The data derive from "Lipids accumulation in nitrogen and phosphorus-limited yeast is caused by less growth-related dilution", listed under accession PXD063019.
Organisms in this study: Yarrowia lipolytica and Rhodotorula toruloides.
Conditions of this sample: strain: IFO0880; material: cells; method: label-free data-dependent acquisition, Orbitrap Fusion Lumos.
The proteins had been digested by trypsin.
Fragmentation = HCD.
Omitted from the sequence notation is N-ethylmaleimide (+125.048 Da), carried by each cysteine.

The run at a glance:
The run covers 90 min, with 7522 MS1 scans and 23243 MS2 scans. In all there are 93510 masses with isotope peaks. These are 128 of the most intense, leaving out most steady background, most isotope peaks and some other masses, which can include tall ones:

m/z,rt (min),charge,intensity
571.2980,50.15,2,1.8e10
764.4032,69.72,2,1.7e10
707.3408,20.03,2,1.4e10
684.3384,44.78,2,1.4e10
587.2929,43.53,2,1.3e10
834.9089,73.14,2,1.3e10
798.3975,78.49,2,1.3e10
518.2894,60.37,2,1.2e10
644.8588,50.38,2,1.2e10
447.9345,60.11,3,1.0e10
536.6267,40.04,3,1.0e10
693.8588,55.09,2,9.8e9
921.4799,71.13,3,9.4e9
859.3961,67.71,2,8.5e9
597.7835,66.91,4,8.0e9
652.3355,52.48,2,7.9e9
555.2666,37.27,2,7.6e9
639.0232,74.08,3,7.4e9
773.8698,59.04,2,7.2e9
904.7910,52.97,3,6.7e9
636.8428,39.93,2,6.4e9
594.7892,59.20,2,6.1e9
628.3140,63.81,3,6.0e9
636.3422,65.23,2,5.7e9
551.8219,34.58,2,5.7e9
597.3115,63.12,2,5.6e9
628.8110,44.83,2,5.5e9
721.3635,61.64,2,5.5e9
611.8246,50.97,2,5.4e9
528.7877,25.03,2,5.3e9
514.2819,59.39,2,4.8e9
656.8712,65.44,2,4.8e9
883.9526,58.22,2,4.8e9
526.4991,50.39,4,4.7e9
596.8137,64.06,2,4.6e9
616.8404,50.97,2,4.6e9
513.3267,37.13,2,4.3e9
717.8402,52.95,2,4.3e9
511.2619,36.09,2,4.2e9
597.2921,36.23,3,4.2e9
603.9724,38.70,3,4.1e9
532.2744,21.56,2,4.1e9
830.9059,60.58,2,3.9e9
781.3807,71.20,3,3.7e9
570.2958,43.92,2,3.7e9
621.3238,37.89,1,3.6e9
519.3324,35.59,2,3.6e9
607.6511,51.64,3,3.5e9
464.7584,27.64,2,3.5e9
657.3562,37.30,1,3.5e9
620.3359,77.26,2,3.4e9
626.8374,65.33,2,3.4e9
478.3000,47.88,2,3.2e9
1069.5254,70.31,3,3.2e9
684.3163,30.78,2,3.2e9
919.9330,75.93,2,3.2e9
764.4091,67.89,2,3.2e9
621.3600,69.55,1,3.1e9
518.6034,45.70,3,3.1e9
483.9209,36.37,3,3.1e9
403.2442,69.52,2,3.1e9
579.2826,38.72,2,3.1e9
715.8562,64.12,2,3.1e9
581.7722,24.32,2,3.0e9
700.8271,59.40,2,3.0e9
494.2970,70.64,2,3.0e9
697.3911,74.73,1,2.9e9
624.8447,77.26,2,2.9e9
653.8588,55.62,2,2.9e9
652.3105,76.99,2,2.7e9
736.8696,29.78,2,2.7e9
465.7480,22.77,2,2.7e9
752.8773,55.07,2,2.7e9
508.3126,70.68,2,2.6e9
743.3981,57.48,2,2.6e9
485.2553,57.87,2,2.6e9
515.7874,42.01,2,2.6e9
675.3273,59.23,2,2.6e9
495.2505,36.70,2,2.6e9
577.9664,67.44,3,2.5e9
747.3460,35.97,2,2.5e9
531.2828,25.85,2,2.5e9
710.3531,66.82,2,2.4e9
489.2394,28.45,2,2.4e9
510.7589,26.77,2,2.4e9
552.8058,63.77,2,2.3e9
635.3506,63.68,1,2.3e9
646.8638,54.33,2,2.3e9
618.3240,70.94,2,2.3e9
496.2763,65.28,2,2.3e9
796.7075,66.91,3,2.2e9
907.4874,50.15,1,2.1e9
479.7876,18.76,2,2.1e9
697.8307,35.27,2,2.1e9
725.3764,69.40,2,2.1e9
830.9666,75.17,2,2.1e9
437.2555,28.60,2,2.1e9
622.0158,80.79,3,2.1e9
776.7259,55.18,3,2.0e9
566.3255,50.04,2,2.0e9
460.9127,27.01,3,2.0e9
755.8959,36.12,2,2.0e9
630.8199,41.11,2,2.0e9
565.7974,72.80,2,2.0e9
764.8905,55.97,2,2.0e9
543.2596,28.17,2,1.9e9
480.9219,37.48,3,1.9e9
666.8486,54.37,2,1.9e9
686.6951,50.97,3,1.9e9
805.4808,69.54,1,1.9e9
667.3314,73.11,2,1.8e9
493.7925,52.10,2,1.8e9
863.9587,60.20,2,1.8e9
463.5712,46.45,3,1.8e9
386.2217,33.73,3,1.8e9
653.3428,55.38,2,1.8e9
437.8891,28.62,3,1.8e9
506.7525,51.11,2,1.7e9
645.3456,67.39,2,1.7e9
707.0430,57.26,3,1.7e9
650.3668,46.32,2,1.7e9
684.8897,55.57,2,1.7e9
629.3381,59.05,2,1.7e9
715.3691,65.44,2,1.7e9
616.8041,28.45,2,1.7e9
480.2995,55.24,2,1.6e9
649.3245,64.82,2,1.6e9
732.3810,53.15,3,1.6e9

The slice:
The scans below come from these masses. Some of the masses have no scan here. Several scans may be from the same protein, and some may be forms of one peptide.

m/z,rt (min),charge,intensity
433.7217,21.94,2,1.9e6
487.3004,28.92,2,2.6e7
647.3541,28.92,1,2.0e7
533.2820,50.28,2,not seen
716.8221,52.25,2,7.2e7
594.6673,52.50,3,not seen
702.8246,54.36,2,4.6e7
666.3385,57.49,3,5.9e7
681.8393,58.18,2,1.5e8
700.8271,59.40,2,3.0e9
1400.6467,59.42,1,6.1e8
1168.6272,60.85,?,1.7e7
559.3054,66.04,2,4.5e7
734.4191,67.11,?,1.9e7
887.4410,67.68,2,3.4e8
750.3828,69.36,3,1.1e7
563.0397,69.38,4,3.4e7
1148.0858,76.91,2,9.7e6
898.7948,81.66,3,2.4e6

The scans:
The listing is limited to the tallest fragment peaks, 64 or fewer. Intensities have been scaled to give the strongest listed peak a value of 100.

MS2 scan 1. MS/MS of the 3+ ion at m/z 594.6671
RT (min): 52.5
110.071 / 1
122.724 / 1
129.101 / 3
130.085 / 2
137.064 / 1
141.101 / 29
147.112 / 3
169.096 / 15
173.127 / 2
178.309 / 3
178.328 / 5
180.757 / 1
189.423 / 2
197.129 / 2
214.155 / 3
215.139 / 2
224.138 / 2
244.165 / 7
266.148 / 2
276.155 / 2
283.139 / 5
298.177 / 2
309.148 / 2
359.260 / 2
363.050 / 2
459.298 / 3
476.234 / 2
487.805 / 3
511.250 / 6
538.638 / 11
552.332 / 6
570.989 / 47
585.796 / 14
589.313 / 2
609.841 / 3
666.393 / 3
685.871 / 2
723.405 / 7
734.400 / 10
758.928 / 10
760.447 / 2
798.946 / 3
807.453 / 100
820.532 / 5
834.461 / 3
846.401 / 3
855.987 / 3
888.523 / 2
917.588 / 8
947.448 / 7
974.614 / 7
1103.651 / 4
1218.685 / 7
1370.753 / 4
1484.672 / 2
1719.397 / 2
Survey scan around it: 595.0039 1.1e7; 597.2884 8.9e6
Ion assignments: 147.112 is y1, 244.165 is y2, 820.532 is y7, 917.588 is y8, 459.298 is y8(2+), 974.614 is y9, 487.805 is y9(2+), 1103.651 is y10, 552.332 is y10(2+), 1218.685 is y11, 609.841 is y11(2+), 666.393 is y12(2+), 723.405 is y13(2+), 758.928 is y14(2+), 807.453 is y15(2+), 538.638 is y15(3+), 855.987 is y16(2+), 570.989 is y16(3+), 169.096 is b2, 266.148 is b3, 129.101 is y1-H2O, 130.085 is y1-NH3, 798.946 is y15-NH3(2+), 141.101 is a2, 283.139 is int. PAN, 511.250 is int. PANLD
Proposed peptide: APPANLDEGPPLRPLPK [very strong, 99%]

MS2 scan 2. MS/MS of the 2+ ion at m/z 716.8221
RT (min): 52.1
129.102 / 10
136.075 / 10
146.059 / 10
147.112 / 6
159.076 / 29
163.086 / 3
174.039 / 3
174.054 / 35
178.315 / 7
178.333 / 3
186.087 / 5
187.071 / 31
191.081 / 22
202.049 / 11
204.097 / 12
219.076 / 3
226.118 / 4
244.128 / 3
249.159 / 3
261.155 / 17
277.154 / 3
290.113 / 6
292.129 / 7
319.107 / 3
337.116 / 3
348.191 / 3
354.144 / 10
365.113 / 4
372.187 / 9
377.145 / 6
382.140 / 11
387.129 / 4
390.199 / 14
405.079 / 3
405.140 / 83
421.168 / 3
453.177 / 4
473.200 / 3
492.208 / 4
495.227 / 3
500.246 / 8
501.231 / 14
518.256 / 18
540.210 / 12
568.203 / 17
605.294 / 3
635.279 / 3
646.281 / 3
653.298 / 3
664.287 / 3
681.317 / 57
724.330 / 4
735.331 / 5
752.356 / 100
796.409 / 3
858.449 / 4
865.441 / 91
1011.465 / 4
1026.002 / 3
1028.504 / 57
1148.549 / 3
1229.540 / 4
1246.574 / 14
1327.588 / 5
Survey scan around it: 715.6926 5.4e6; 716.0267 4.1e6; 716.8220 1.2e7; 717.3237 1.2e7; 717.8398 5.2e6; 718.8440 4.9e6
Ion assignments: 147.112 is y1, 261.155 is y2, 390.199 is y3, 518.256 is y4, 681.317 is y5, 752.356 is y6, 865.441 is y7, 1028.504 is y8, 1246.574 is y9, 187.071 is b2, 405.140 is b3, 568.203 is b4, 129.102 is y1-H2O, 244.128 is y2-NH3, 372.187 is y3-H2O, 500.246 is y4-H2O, 501.231 is y4-NH3, 664.287 is y5-NH3, 735.331 is y6-NH3, 1229.540 is y9-NH3, 387.129 is b3-H2O, 159.076 is a2, 377.145 is a3, 540.210 is a4, 249.159 is int. YL-CO, 277.154 is int. YL, 290.113 is int. AW[Dioxidation], 292.129 is int. YQ, 348.191 is int. YLA, 354.144 is int. W[Dioxidation]Y-CO, 382.140 is int. W[Dioxidation]Y, 421.168 is int. YQE, 453.177 is int. AW[Dioxidation]Y, 492.208 is int. AYQE, 136.075 is imm Y
Proposed peptide: DAW[Dioxidation]YLAYQENK [strong, 90%]

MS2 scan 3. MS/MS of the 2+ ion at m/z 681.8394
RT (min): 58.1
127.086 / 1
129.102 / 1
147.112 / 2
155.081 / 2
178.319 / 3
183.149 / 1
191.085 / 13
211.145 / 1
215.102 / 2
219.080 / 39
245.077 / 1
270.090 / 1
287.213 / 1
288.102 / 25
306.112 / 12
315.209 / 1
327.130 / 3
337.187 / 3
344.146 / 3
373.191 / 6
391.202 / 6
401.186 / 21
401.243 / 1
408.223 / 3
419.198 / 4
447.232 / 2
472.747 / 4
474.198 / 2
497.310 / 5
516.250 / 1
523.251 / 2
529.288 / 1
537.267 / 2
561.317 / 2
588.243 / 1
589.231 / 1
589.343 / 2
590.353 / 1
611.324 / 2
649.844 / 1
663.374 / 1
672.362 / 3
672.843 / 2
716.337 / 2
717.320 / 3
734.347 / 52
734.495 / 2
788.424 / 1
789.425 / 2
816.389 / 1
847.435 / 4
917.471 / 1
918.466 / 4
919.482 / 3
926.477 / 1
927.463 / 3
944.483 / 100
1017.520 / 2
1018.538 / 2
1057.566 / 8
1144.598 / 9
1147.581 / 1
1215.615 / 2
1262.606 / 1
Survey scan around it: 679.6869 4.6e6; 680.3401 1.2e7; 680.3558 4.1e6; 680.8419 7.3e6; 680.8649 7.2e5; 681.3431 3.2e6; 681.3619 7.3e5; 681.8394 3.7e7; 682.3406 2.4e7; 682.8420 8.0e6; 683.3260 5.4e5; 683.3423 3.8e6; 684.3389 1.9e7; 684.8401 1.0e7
Ion assignments: 147.112 is y1, 408.223 is y3, 523.251 is y4, 734.347 is y6, 847.435 is y7, 944.483 is y8, 472.747 is y8(2+), 1057.566 is y9, 529.288 is y9(2+), 1144.598 is y10, 219.080 is b2, 306.112 is b3, 419.198 is b4, 516.250 is b5, 129.102 is y1-H2O, 391.202 is y3-NH3, 716.337 is y6-H2O, 717.320 is y6-NH3, 926.477 is y8-H2O, 927.463 is y8-NH3, 155.081 is b2-CH4SO, 288.102 is b3-H2O, 401.186 is b4-H2O, 611.324 is b6-H2O, 191.085 is a2, 649.844 is prec-CH4SO(2+), 672.843 is prec-H2O(2+), 183.149 is int. IP-CO, 211.145 is int. IP, 327.130 is int. PND, 474.198 is int. PNDF, 537.267 is int. PIPND, 588.243 is int. PNDFN
Proposed peptide: M[Oxidation]ASIPIPNDFNK [very strong, 99%]
Probably co-isolated: VDEVEEVLTGNR/2 at m/z 680.34, with 215.102 is b2, 344.146 is b3, 447.232 is y4, 788.424 is y7, 917.471 is y8

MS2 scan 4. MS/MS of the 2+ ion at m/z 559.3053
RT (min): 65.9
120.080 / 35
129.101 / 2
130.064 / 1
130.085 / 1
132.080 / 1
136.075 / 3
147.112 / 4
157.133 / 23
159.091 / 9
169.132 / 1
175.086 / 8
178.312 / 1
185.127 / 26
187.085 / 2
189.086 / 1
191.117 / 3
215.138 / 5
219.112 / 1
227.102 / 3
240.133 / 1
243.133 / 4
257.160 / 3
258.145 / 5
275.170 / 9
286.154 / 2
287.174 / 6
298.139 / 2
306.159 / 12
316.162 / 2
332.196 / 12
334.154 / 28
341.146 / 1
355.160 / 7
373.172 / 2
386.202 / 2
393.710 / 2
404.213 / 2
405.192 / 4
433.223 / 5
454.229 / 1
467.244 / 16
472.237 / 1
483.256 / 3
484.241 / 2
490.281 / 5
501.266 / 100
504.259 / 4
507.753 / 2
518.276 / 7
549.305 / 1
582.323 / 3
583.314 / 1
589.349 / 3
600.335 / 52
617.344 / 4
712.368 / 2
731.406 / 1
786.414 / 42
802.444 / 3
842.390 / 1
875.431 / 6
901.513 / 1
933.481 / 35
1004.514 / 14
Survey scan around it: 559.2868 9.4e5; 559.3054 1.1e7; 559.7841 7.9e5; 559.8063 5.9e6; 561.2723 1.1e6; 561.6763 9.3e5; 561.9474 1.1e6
Ion assignments: 147.112 is y1, 275.170 is y2, 404.213 is y3, 501.266 is y4, 600.335 is y5, 786.414 is y6, 393.710 is y6(2+), 933.481 is y7, 467.244 is y7(2+), 1004.514 is y8, 185.127 is b2, 332.196 is b3, 518.276 is b4, 617.344 is b5, 129.101 is y1-H2O, 130.085 is y1-NH3, 257.160 is y2-H2O, 258.145 is y2-NH3, 386.202 is y3-H2O, 483.256 is y4-H2O, 484.241 is y4-NH3, 582.323 is y5-H2O, 157.133 is a2, 490.281 is a4, 589.349 is a5, 191.117 is int. AF-CO, 219.112 is int. AF, 227.102 is int. PE, 286.154 is int. WV, 306.159 is int. FW-CO, 334.154 is int. FW, 355.160 is int. PEQ, 405.192 is int. AFW, 433.223 is int. FWV, 454.229 is int. VPEQ, 504.259 is int. AFWV, 120.080 is imm F, 159.091 is imm W
Proposed peptide: LAFWVPEQK [very strong, 99%]

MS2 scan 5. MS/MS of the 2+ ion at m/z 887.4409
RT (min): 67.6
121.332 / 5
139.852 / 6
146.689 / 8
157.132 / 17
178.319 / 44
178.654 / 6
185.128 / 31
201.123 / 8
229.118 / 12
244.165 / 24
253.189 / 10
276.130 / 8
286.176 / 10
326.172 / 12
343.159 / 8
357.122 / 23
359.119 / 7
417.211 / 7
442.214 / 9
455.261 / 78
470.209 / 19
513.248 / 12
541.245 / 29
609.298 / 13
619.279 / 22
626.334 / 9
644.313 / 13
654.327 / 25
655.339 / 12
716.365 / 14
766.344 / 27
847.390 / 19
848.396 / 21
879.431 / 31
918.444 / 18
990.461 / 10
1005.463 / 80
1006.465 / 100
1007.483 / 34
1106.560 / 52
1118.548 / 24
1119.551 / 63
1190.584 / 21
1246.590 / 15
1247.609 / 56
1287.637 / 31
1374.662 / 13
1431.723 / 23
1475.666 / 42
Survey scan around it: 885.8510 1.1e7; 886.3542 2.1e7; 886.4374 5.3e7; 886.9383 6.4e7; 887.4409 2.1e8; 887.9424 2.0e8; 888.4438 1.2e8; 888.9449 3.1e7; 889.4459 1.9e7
Ion assignments: 619.279 is y6, 766.344 is y7, 879.431 is y8, 1007.483 is y9, 1106.560 is y10, 1431.723 is y13, 716.365 is y13(2+), 229.118 is b2, 343.159 is b3, 990.461 is y9-NH3, 201.123 is a2, 326.172 is int. PEV
Proposed peptide: VENPEVVQLFGGNTDR [strong, 90%]
Probably co-isolated: IALCGAISAYNDPNPK/2 at m/z 886.44, with 185.128 is b2, 244.165 is y2, 455.261 is y4, 654.327 is b6, 847.390 is y7, 1005.463 is y9, 1118.548 is y10

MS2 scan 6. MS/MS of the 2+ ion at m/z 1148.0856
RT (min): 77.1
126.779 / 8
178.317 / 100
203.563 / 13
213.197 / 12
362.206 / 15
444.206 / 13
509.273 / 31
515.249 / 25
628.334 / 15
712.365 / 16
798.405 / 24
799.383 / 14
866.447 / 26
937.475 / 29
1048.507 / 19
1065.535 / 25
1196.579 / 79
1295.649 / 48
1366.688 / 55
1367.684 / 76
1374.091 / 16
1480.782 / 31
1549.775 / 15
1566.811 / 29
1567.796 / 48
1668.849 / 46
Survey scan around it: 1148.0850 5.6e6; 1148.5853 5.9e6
Ion assignments: 362.206 is y3, 509.273 is y4, 866.447 is y8, 937.475 is y9, 1065.535 is y10, 1196.579 is y11, 1295.649 is y12, 1366.688 is y13, 1566.811 is y15, 515.249 is b5, 628.334 is b6, 1048.507 is y10-NH3, 1549.775 is y15-NH3, 798.405 is b8-H2O, 799.383 is b8-NH3, 1367.684 is y13 isotope
Proposed peptide: IASENLTSLAVMQANGSVFTNK [very strong, 99%]

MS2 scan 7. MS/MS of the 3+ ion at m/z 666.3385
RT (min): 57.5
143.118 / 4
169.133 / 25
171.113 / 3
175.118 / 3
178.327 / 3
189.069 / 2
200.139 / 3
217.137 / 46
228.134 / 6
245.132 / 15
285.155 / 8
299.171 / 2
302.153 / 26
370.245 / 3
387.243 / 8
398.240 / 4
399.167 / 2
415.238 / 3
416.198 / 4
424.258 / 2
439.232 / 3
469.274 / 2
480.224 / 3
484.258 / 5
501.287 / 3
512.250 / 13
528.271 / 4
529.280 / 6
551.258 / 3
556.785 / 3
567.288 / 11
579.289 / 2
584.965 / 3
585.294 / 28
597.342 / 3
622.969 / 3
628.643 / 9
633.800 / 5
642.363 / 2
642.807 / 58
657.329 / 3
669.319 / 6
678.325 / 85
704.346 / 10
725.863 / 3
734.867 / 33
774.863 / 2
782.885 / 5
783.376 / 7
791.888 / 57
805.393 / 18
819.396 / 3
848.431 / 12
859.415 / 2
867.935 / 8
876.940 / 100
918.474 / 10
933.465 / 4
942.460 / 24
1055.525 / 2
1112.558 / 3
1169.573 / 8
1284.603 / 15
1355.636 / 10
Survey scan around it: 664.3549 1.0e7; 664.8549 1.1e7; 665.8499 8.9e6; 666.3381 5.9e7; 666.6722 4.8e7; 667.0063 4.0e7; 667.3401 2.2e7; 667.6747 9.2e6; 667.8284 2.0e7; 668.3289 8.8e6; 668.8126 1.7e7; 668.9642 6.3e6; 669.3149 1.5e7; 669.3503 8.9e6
Ion assignments: 175.118 is y1, 439.232 is y3, 567.288 is y5, 704.346 is y6, 805.393 is y7, 918.474 is y8, 528.271 is y9(2+), 1112.558 is y10, 556.785 is y10(2+), 1169.573 is y11, 585.294 is y11(2+), 1284.603 is y12, 642.807 is y12(2+), 1355.636 is y13, 678.325 is y13(2+), 734.867 is y14(2+), 791.888 is y15(2+), 848.431 is y16(2+), 876.940 is y17(2+), 584.965 is y17(3+), 628.643 is y18(3+), 245.132 is b2, 302.153 is b3, 415.238 is b4, 529.280 is b5, 642.363 is b6, 633.800 is y12-H2O(2+), 669.319 is y13-H2O(2+), 725.863 is y14-H2O(2+), 782.885 is y15-H2O(2+), 783.376 is y15-NH3(2+), 867.935 is y17-H2O(2+), 933.465 is y18-H2O(2+), 512.250 is b5-NH3, 217.137 is a2, 387.243 is a4, 501.287 is a5, 143.118 is int. GL-CO, 171.113 is int. GL, 189.069 is int. MG, 200.139 is int. LN-CO, 228.134 is int. LN, 285.155 is int. GLN, 299.171 is int. NLA, 398.240 is int. GLNL, 416.198 is int. MGLN
Proposed peptide: IMGLNLADGGHLTHGAYTR [very strong, 99%]

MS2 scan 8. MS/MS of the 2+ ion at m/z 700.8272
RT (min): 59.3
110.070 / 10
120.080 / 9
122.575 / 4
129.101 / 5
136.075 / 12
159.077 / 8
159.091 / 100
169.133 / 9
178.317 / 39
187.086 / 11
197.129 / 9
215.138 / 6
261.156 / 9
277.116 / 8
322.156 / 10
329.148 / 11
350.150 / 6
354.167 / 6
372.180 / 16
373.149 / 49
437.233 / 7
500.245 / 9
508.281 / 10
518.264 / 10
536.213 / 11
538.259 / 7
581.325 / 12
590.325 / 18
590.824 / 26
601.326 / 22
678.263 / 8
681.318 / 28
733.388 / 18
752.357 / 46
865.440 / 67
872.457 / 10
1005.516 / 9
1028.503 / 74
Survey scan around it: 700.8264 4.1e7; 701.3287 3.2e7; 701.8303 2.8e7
Compared with scan 2, the neutral mass is about 31.99 Da lighter. Shared peaks include that scan's y2, y5, y6, y7 and y8. Shifted by that mass: that scan's b3 to 373.149, b4 to 536.213.
Ion assignments: 261.156 is y2, 681.318 is y5, 752.357 is y6, 865.440 is y7, 1028.503 is y8, 373.149 is b3, 536.213 is b4, 129.101 is y1-H2O, 500.245 is y4-H2O, 159.077 is a2, 322.156 is int. WY-CO, 350.150 is int. WY, 136.075 is imm Y, 159.091 is imm W
Proposed peptide: DAWYLAYQENK [very strong, 99%]

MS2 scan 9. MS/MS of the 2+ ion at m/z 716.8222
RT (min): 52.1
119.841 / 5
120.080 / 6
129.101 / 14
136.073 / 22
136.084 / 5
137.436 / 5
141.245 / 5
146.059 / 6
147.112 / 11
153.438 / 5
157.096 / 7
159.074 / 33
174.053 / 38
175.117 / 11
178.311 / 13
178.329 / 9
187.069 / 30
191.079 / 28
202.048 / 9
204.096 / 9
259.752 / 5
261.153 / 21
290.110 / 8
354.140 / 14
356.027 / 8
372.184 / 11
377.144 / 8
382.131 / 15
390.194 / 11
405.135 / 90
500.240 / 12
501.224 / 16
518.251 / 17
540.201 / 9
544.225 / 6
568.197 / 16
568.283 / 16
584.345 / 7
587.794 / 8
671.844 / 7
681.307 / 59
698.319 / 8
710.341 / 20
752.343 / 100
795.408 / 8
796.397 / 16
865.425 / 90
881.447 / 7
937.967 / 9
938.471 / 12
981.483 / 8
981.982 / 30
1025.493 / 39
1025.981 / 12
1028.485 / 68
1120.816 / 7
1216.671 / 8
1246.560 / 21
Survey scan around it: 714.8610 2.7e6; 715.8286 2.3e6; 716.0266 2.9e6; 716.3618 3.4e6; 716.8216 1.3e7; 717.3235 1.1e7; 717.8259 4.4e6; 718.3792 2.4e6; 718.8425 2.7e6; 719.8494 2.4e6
Same precursor as scan 2 and at about the same time. Shared peaks include that scan's y2, y3, y4, y5, y6, y7, y8 and y9.
Ion assignments: 147.112 is y1, 261.153 is y2, 390.194 is y3, 518.251 is y4, 681.307 is y5, 752.343 is y6, 865.425 is y7, 1028.485 is y8, 1246.560 is y9, 187.069 is b2, 405.135 is b3, 568.197 is b4, 129.101 is y1-H2O, 372.184 is y3-H2O, 500.240 is y4-H2O, 501.224 is y4-NH3, 159.074 is a2, 377.144 is a3, 540.201 is a4, 290.110 is int. AW[Dioxidation], 136.073 is imm Y
Proposed peptide: DAW[Dioxidation]YLAYQENK [strong, 90%]

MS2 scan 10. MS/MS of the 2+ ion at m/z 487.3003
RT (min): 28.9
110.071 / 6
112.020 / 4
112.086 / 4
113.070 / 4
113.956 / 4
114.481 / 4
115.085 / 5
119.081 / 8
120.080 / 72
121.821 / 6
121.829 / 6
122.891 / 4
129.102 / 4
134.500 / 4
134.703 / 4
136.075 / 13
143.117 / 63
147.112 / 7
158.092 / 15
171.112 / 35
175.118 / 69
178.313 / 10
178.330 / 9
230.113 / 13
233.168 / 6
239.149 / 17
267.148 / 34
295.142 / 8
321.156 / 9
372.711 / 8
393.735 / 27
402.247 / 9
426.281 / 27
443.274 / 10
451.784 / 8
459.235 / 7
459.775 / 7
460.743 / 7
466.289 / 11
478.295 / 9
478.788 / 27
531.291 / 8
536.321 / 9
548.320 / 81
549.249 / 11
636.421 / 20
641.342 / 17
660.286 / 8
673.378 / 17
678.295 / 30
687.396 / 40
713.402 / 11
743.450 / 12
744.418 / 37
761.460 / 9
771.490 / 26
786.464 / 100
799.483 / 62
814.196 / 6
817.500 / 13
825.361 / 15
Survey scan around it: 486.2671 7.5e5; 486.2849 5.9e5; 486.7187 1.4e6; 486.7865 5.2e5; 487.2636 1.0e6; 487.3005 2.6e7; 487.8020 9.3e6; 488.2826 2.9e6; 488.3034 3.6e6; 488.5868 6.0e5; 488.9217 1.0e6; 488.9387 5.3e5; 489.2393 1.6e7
Ion assignments: 175.118 is y1, 548.320 is y4, 402.247 is y6(2+), 451.784 is y7(2+), 171.112 is b2, 426.281 is b4, 636.421 is b6, 799.483 is b7, 158.092 is y1-NH3, 321.156 is y2-NH3, 531.291 is y4-NH3, 687.396 is y5-NH3, 786.464 is y6-NH3, 393.735 is y6-NH3(2+), 443.274 is y7-NH3(2+), 143.117 is a2, 771.490 is a7, 478.295 is prec-H2O(2+), 478.788 is prec-NH3(2+), 112.086 is imm R-NH3, 136.075 is imm Y
Proposed peptide: AVVRPLYR [moderate, 70%]

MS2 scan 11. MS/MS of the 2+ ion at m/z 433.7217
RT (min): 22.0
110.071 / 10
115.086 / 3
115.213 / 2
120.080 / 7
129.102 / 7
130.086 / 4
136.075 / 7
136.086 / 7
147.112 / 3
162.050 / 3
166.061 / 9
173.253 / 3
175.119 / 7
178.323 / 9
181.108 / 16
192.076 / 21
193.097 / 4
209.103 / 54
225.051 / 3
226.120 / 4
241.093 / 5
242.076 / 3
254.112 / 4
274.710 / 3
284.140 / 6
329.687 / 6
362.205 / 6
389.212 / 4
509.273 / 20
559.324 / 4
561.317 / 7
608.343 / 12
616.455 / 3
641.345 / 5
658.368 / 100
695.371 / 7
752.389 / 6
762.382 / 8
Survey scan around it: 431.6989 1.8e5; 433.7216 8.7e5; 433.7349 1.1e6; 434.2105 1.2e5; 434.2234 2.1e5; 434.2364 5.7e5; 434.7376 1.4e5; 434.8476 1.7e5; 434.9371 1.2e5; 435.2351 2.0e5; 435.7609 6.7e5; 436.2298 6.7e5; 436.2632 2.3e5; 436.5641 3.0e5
Ion assignments: 147.112 is y1, 362.205 is y3, 509.273 is y4, 608.343 is y5, 695.371 is y6, 752.389 is y7, 129.102 is y1-H2O, 130.086 is y1-NH3, 241.093 is b3-H2O, 242.076 is b3-NH3, 120.080 is imm F
Proposed peptide: NGSVFTNK [very strong, 99%]

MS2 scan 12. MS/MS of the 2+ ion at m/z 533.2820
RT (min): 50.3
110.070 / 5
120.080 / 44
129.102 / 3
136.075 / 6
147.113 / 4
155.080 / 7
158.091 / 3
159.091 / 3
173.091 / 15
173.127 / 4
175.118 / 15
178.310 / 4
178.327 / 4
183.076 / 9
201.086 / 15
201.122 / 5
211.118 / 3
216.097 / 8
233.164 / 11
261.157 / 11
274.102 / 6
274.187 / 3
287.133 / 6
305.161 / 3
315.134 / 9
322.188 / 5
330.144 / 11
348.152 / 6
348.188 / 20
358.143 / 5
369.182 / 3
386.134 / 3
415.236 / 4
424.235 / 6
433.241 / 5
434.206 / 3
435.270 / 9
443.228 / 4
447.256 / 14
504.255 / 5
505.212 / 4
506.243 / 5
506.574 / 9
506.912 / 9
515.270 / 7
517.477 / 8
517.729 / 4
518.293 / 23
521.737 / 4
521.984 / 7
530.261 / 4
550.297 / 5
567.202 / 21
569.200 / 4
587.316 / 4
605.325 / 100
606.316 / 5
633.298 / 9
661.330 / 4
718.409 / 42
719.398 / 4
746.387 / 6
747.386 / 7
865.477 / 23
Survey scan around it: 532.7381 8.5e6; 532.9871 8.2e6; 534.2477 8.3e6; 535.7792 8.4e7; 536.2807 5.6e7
Ion assignments: 147.113 is y1, 261.157 is y3, 348.188 is y4, 447.256 is y5, 518.293 is y6, 605.325 is y7, 718.409 is y8, 865.477 is y9, 433.241 is y9(2+), 201.086 is b2, 348.152 is b3, 129.102 is y1-H2O, 587.316 is y7-H2O, 424.235 is y9-H2O(2+), 183.076 is b2-H2O, 330.144 is b3-H2O, 443.228 is b4-H2O, 530.261 is b5-H2O, 173.091 is a2, 173.127 is int. LS-CO, 201.122 is int. LS, 120.080 is imm F
Proposed peptide: EAFLSAVSGGK [very strong, 99%]

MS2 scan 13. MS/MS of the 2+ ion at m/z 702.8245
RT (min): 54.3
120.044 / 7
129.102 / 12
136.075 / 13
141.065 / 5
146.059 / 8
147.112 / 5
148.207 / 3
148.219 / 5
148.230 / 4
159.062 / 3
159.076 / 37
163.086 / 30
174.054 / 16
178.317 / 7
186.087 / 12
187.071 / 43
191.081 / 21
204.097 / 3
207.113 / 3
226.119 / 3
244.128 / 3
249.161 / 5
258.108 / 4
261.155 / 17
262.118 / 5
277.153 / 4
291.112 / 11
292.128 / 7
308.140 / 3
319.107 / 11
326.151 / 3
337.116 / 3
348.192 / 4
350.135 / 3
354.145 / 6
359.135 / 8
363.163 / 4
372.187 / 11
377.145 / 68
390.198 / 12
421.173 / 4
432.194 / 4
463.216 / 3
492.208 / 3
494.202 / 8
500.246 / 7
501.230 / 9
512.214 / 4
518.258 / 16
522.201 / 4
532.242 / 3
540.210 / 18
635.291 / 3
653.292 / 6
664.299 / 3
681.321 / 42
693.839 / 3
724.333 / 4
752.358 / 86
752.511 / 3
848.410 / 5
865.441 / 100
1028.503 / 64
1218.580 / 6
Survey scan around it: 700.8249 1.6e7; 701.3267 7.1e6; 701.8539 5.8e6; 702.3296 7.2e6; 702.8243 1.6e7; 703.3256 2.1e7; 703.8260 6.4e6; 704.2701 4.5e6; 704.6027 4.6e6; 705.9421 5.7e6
Relative to scan 8, this peptide measures about 3.99 Da heavier. Recurring here: scan 8's y2, y5, y6, y7 and y8. Moved by the same mass: scan 8's b3 to 377.145, b4 to 540.210.
Ion assignments: 147.112 is y1, 261.155 is y2, 390.198 is y3, 518.258 is y4, 681.321 is y5, 752.358 is y6, 865.441 is y7, 1028.503 is y8, 1218.580 is y9, 187.071 is b2, 377.145 is b3, 540.210 is b4, 653.292 is b5, 724.333 is b6, 129.102 is y1-H2O, 244.128 is y2-NH3, 372.187 is y3-H2O, 500.246 is y4-H2O, 501.230 is y4-NH3, 664.299 is y5-NH3, 848.410 is y7-NH3, 359.135 is b3-H2O, 522.201 is b4-H2O, 159.076 is a2, 512.214 is a4, 249.161 is int. YL-CO, 258.108 is int. QE, 262.118 is int. AW[Trp->Kynurenin], 277.153 is int. YL, 292.128 is int. YQ, 326.151 is int. W[Trp->Kynurenin]Y-CO, 348.192 is int. YLA, 354.145 is int. W[Trp->Kynurenin]Y, 421.173 is int. YQE, 492.208 is int. AYQE, 136.075 is imm Y
Proposed peptide: DAW[Trp->Kynurenin]YLAYQENK [strong, 90%]

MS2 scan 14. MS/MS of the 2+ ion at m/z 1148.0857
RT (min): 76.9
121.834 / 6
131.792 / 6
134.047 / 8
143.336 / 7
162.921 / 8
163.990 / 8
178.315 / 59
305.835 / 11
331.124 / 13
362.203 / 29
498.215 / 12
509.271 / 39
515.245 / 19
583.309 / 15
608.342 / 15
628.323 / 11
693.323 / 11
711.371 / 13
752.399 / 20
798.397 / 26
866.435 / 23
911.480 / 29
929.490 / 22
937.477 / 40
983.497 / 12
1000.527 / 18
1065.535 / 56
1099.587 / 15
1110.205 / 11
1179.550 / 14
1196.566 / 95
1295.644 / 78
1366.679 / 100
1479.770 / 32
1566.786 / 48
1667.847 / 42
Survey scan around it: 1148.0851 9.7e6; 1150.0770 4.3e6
Same precursor as scan 6 and at about the same time. Recurring here: scan 6's y4, y8, y9, y10, y11, y12, y13 and y15.
Ion assignments: 362.203 is y3, 509.271 is y4, 608.342 is y5, 752.399 is y7, 866.435 is y8, 937.477 is y9, 1065.535 is y10, 1196.566 is y11, 1295.644 is y12, 1366.679 is y13, 1479.770 is y14, 1566.786 is y15, 1667.847 is y16, 515.245 is b5, 628.323 is b6, 929.490 is b9, 1000.527 is b10, 1099.587 is b11, 1179.550 is y11-NH3, 498.215 is b5-NH3, 711.371 is b7-H2O, 798.397 is b8-H2O, 911.480 is b9-H2O, 983.497 is b10-NH3, 331.124 is int. SEN
Proposed peptide: IASENLTSLAVMQANGSVFTNK [very strong, 99%]

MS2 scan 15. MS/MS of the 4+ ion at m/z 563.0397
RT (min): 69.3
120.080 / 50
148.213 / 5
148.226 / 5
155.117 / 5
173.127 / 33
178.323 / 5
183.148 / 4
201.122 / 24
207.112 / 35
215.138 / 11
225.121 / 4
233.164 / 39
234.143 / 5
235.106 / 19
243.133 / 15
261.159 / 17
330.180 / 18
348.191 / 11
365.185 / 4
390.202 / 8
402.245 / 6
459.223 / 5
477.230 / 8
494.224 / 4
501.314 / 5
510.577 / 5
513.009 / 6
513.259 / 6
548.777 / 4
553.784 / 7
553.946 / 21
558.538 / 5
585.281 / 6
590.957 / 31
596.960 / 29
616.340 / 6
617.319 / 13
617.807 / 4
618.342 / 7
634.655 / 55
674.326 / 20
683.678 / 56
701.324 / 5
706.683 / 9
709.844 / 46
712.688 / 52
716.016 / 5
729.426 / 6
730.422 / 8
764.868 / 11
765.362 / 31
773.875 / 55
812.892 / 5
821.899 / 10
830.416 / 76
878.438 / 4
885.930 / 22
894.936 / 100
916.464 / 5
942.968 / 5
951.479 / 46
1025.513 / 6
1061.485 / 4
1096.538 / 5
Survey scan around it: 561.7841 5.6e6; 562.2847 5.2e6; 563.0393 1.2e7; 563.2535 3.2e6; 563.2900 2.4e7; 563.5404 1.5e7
Ion assignments: 234.143 is y2, 365.185 is y3, 494.224 is y4, 878.438 is y7, 1025.513 is y8, 513.259 is y8(2+), 1096.538 is y9, 548.777 is y9(2+), 674.326 is y11(2+), 709.844 is y12(2+), 773.875 is y13(2+), 830.416 is y14(2+), 553.946 is y14(3+), 894.936 is y15(2+), 596.960 is y15(3+), 951.479 is y16(2+), 634.655 is y16(3+), 683.678 is y17(3+), 513.009 is y17(4+), 712.688 is y18(3+), 201.122 is b2, 348.191 is b3, 701.324 is y12-NH3(2+), 764.868 is y13-H2O(2+), 821.899 is y14-NH3(2+), 885.930 is y15-H2O(2+), 330.180 is b3-H2O, 173.127 is a2, 558.538 is prec-H2O(4+), 207.112 is int. SF-CO, 215.138 is int. LE-CO, 225.121 is int. LE-H2O, 233.164 is int. FL-CO, 235.106 is int. SF, 243.133 is int. LE, 261.159 is int. FL, 390.202 is int. FLE, 477.230 is int. SFLE, 120.080 is imm F
Proposed peptide: LSFLELQANHAFIRDEMSK [very strong, 99%]

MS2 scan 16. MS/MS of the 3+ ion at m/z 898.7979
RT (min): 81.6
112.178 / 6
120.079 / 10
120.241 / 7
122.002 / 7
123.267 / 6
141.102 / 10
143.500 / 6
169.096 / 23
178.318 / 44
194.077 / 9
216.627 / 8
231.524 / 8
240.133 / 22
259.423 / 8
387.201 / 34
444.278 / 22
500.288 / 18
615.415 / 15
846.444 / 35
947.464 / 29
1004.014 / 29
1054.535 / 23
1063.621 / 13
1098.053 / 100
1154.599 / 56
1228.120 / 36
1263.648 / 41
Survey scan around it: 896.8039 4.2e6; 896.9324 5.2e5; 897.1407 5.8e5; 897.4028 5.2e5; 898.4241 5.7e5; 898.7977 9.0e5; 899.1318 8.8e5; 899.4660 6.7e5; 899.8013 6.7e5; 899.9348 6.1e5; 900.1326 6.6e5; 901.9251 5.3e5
Ion assignments: no assignments
Proposed peptide: unidentified

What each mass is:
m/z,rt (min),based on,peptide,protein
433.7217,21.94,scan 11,NGSVFTNK,glycine hydroxymethyltransferase (A0A0K3CKY5)
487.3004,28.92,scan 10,AVVRPLYR (uncertain),"1,3-beta-glucan synthase (A0A2T0A5D3), if the peptide is right"
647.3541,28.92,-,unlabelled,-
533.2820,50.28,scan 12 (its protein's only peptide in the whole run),EAFLSAVSGGK,Putative Exopolyphosphatase (A0A0K3CG82) (rests on one peptide)
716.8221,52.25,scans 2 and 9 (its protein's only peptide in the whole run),DAW[Dioxidation]YLAYQENK,"Cytochrome c oxidase subunit 9, mitochondrial (A0A0K3CVF5) (rests on one peptide)"
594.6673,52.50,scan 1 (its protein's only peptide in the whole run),APPANLDEGPPLRPLPK,Set1 complex component ash2 (A0A0K3CMG4) (rests on one peptide)
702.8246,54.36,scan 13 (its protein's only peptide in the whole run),DAW[Trp->Kynurenin]YLAYQENK,"Cytochrome c oxidase subunit 9, mitochondrial (A0A0K3CVF5) (rests on one peptide)"
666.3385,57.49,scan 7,IMGLNLADGGHLTHGAYTR,glycine hydroxymethyltransferase (A0A0K3CKY5)
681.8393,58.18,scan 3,M[Oxidation]ASIPIPNDFNK,glycine hydroxymethyltransferase (A0A0K3CKY5)
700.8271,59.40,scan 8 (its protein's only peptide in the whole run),DAWYLAYQENK,"Cytochrome c oxidase subunit 9, mitochondrial (A0A0K3CVF5) (rests on one peptide)"
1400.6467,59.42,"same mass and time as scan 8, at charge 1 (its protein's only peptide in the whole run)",DAWYLAYQENK,"Cytochrome c oxidase subunit 9, mitochondrial (A0A0K3CVF5) (rests on one peptide)"
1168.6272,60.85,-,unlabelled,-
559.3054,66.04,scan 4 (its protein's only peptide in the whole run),LAFWVPEQK,2-hydroxyacid dehydrogenase (A0A511KBW5) (rests on one peptide)
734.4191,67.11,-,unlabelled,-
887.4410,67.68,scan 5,VENPEVVQLFGGNTDR,"1,3-beta-glucan synthase (A0A2T0A5D3)"
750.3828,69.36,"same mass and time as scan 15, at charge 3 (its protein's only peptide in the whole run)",LSFLELQANHAFIRDEMSK,BY PROTMAP: gi|472587113|gb|EMS24612.1| carboxymethylenebutenolidase [Rhodosporidium toruloides NP11] gi|647394701|emb|CDR35934.1| RHTO0S01e10484g1_1 [Rhodosporidium toruloides] (A0A0K3C935) (rests on one peptide)
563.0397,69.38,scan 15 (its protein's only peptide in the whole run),LSFLELQANHAFIRDEMSK,BY PROTMAP: gi|472587113|gb|EMS24612.1| carboxymethylenebutenolidase [Rhodosporidium toruloides NP11] gi|647394701|emb|CDR35934.1| RHTO0S01e10484g1_1 [Rhodosporidium toruloides] (A0A0K3C935) (rests on one peptide)
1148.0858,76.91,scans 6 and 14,IASENLTSLAVMQANGSVFTNK,glycine hydroxymethyltransferase (A0A0K3CKY5)
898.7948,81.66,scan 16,unlabelled,-

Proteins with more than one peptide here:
- Scans 3, 6, 7, 11 and 14: 4 peptides of glycine hydroxymethyltransferase (FGENESH: predicted gene_10.321, A0A0K3CKY5). These scans cover residues 1-12, 43-64 and 130-148 of its 471 residues.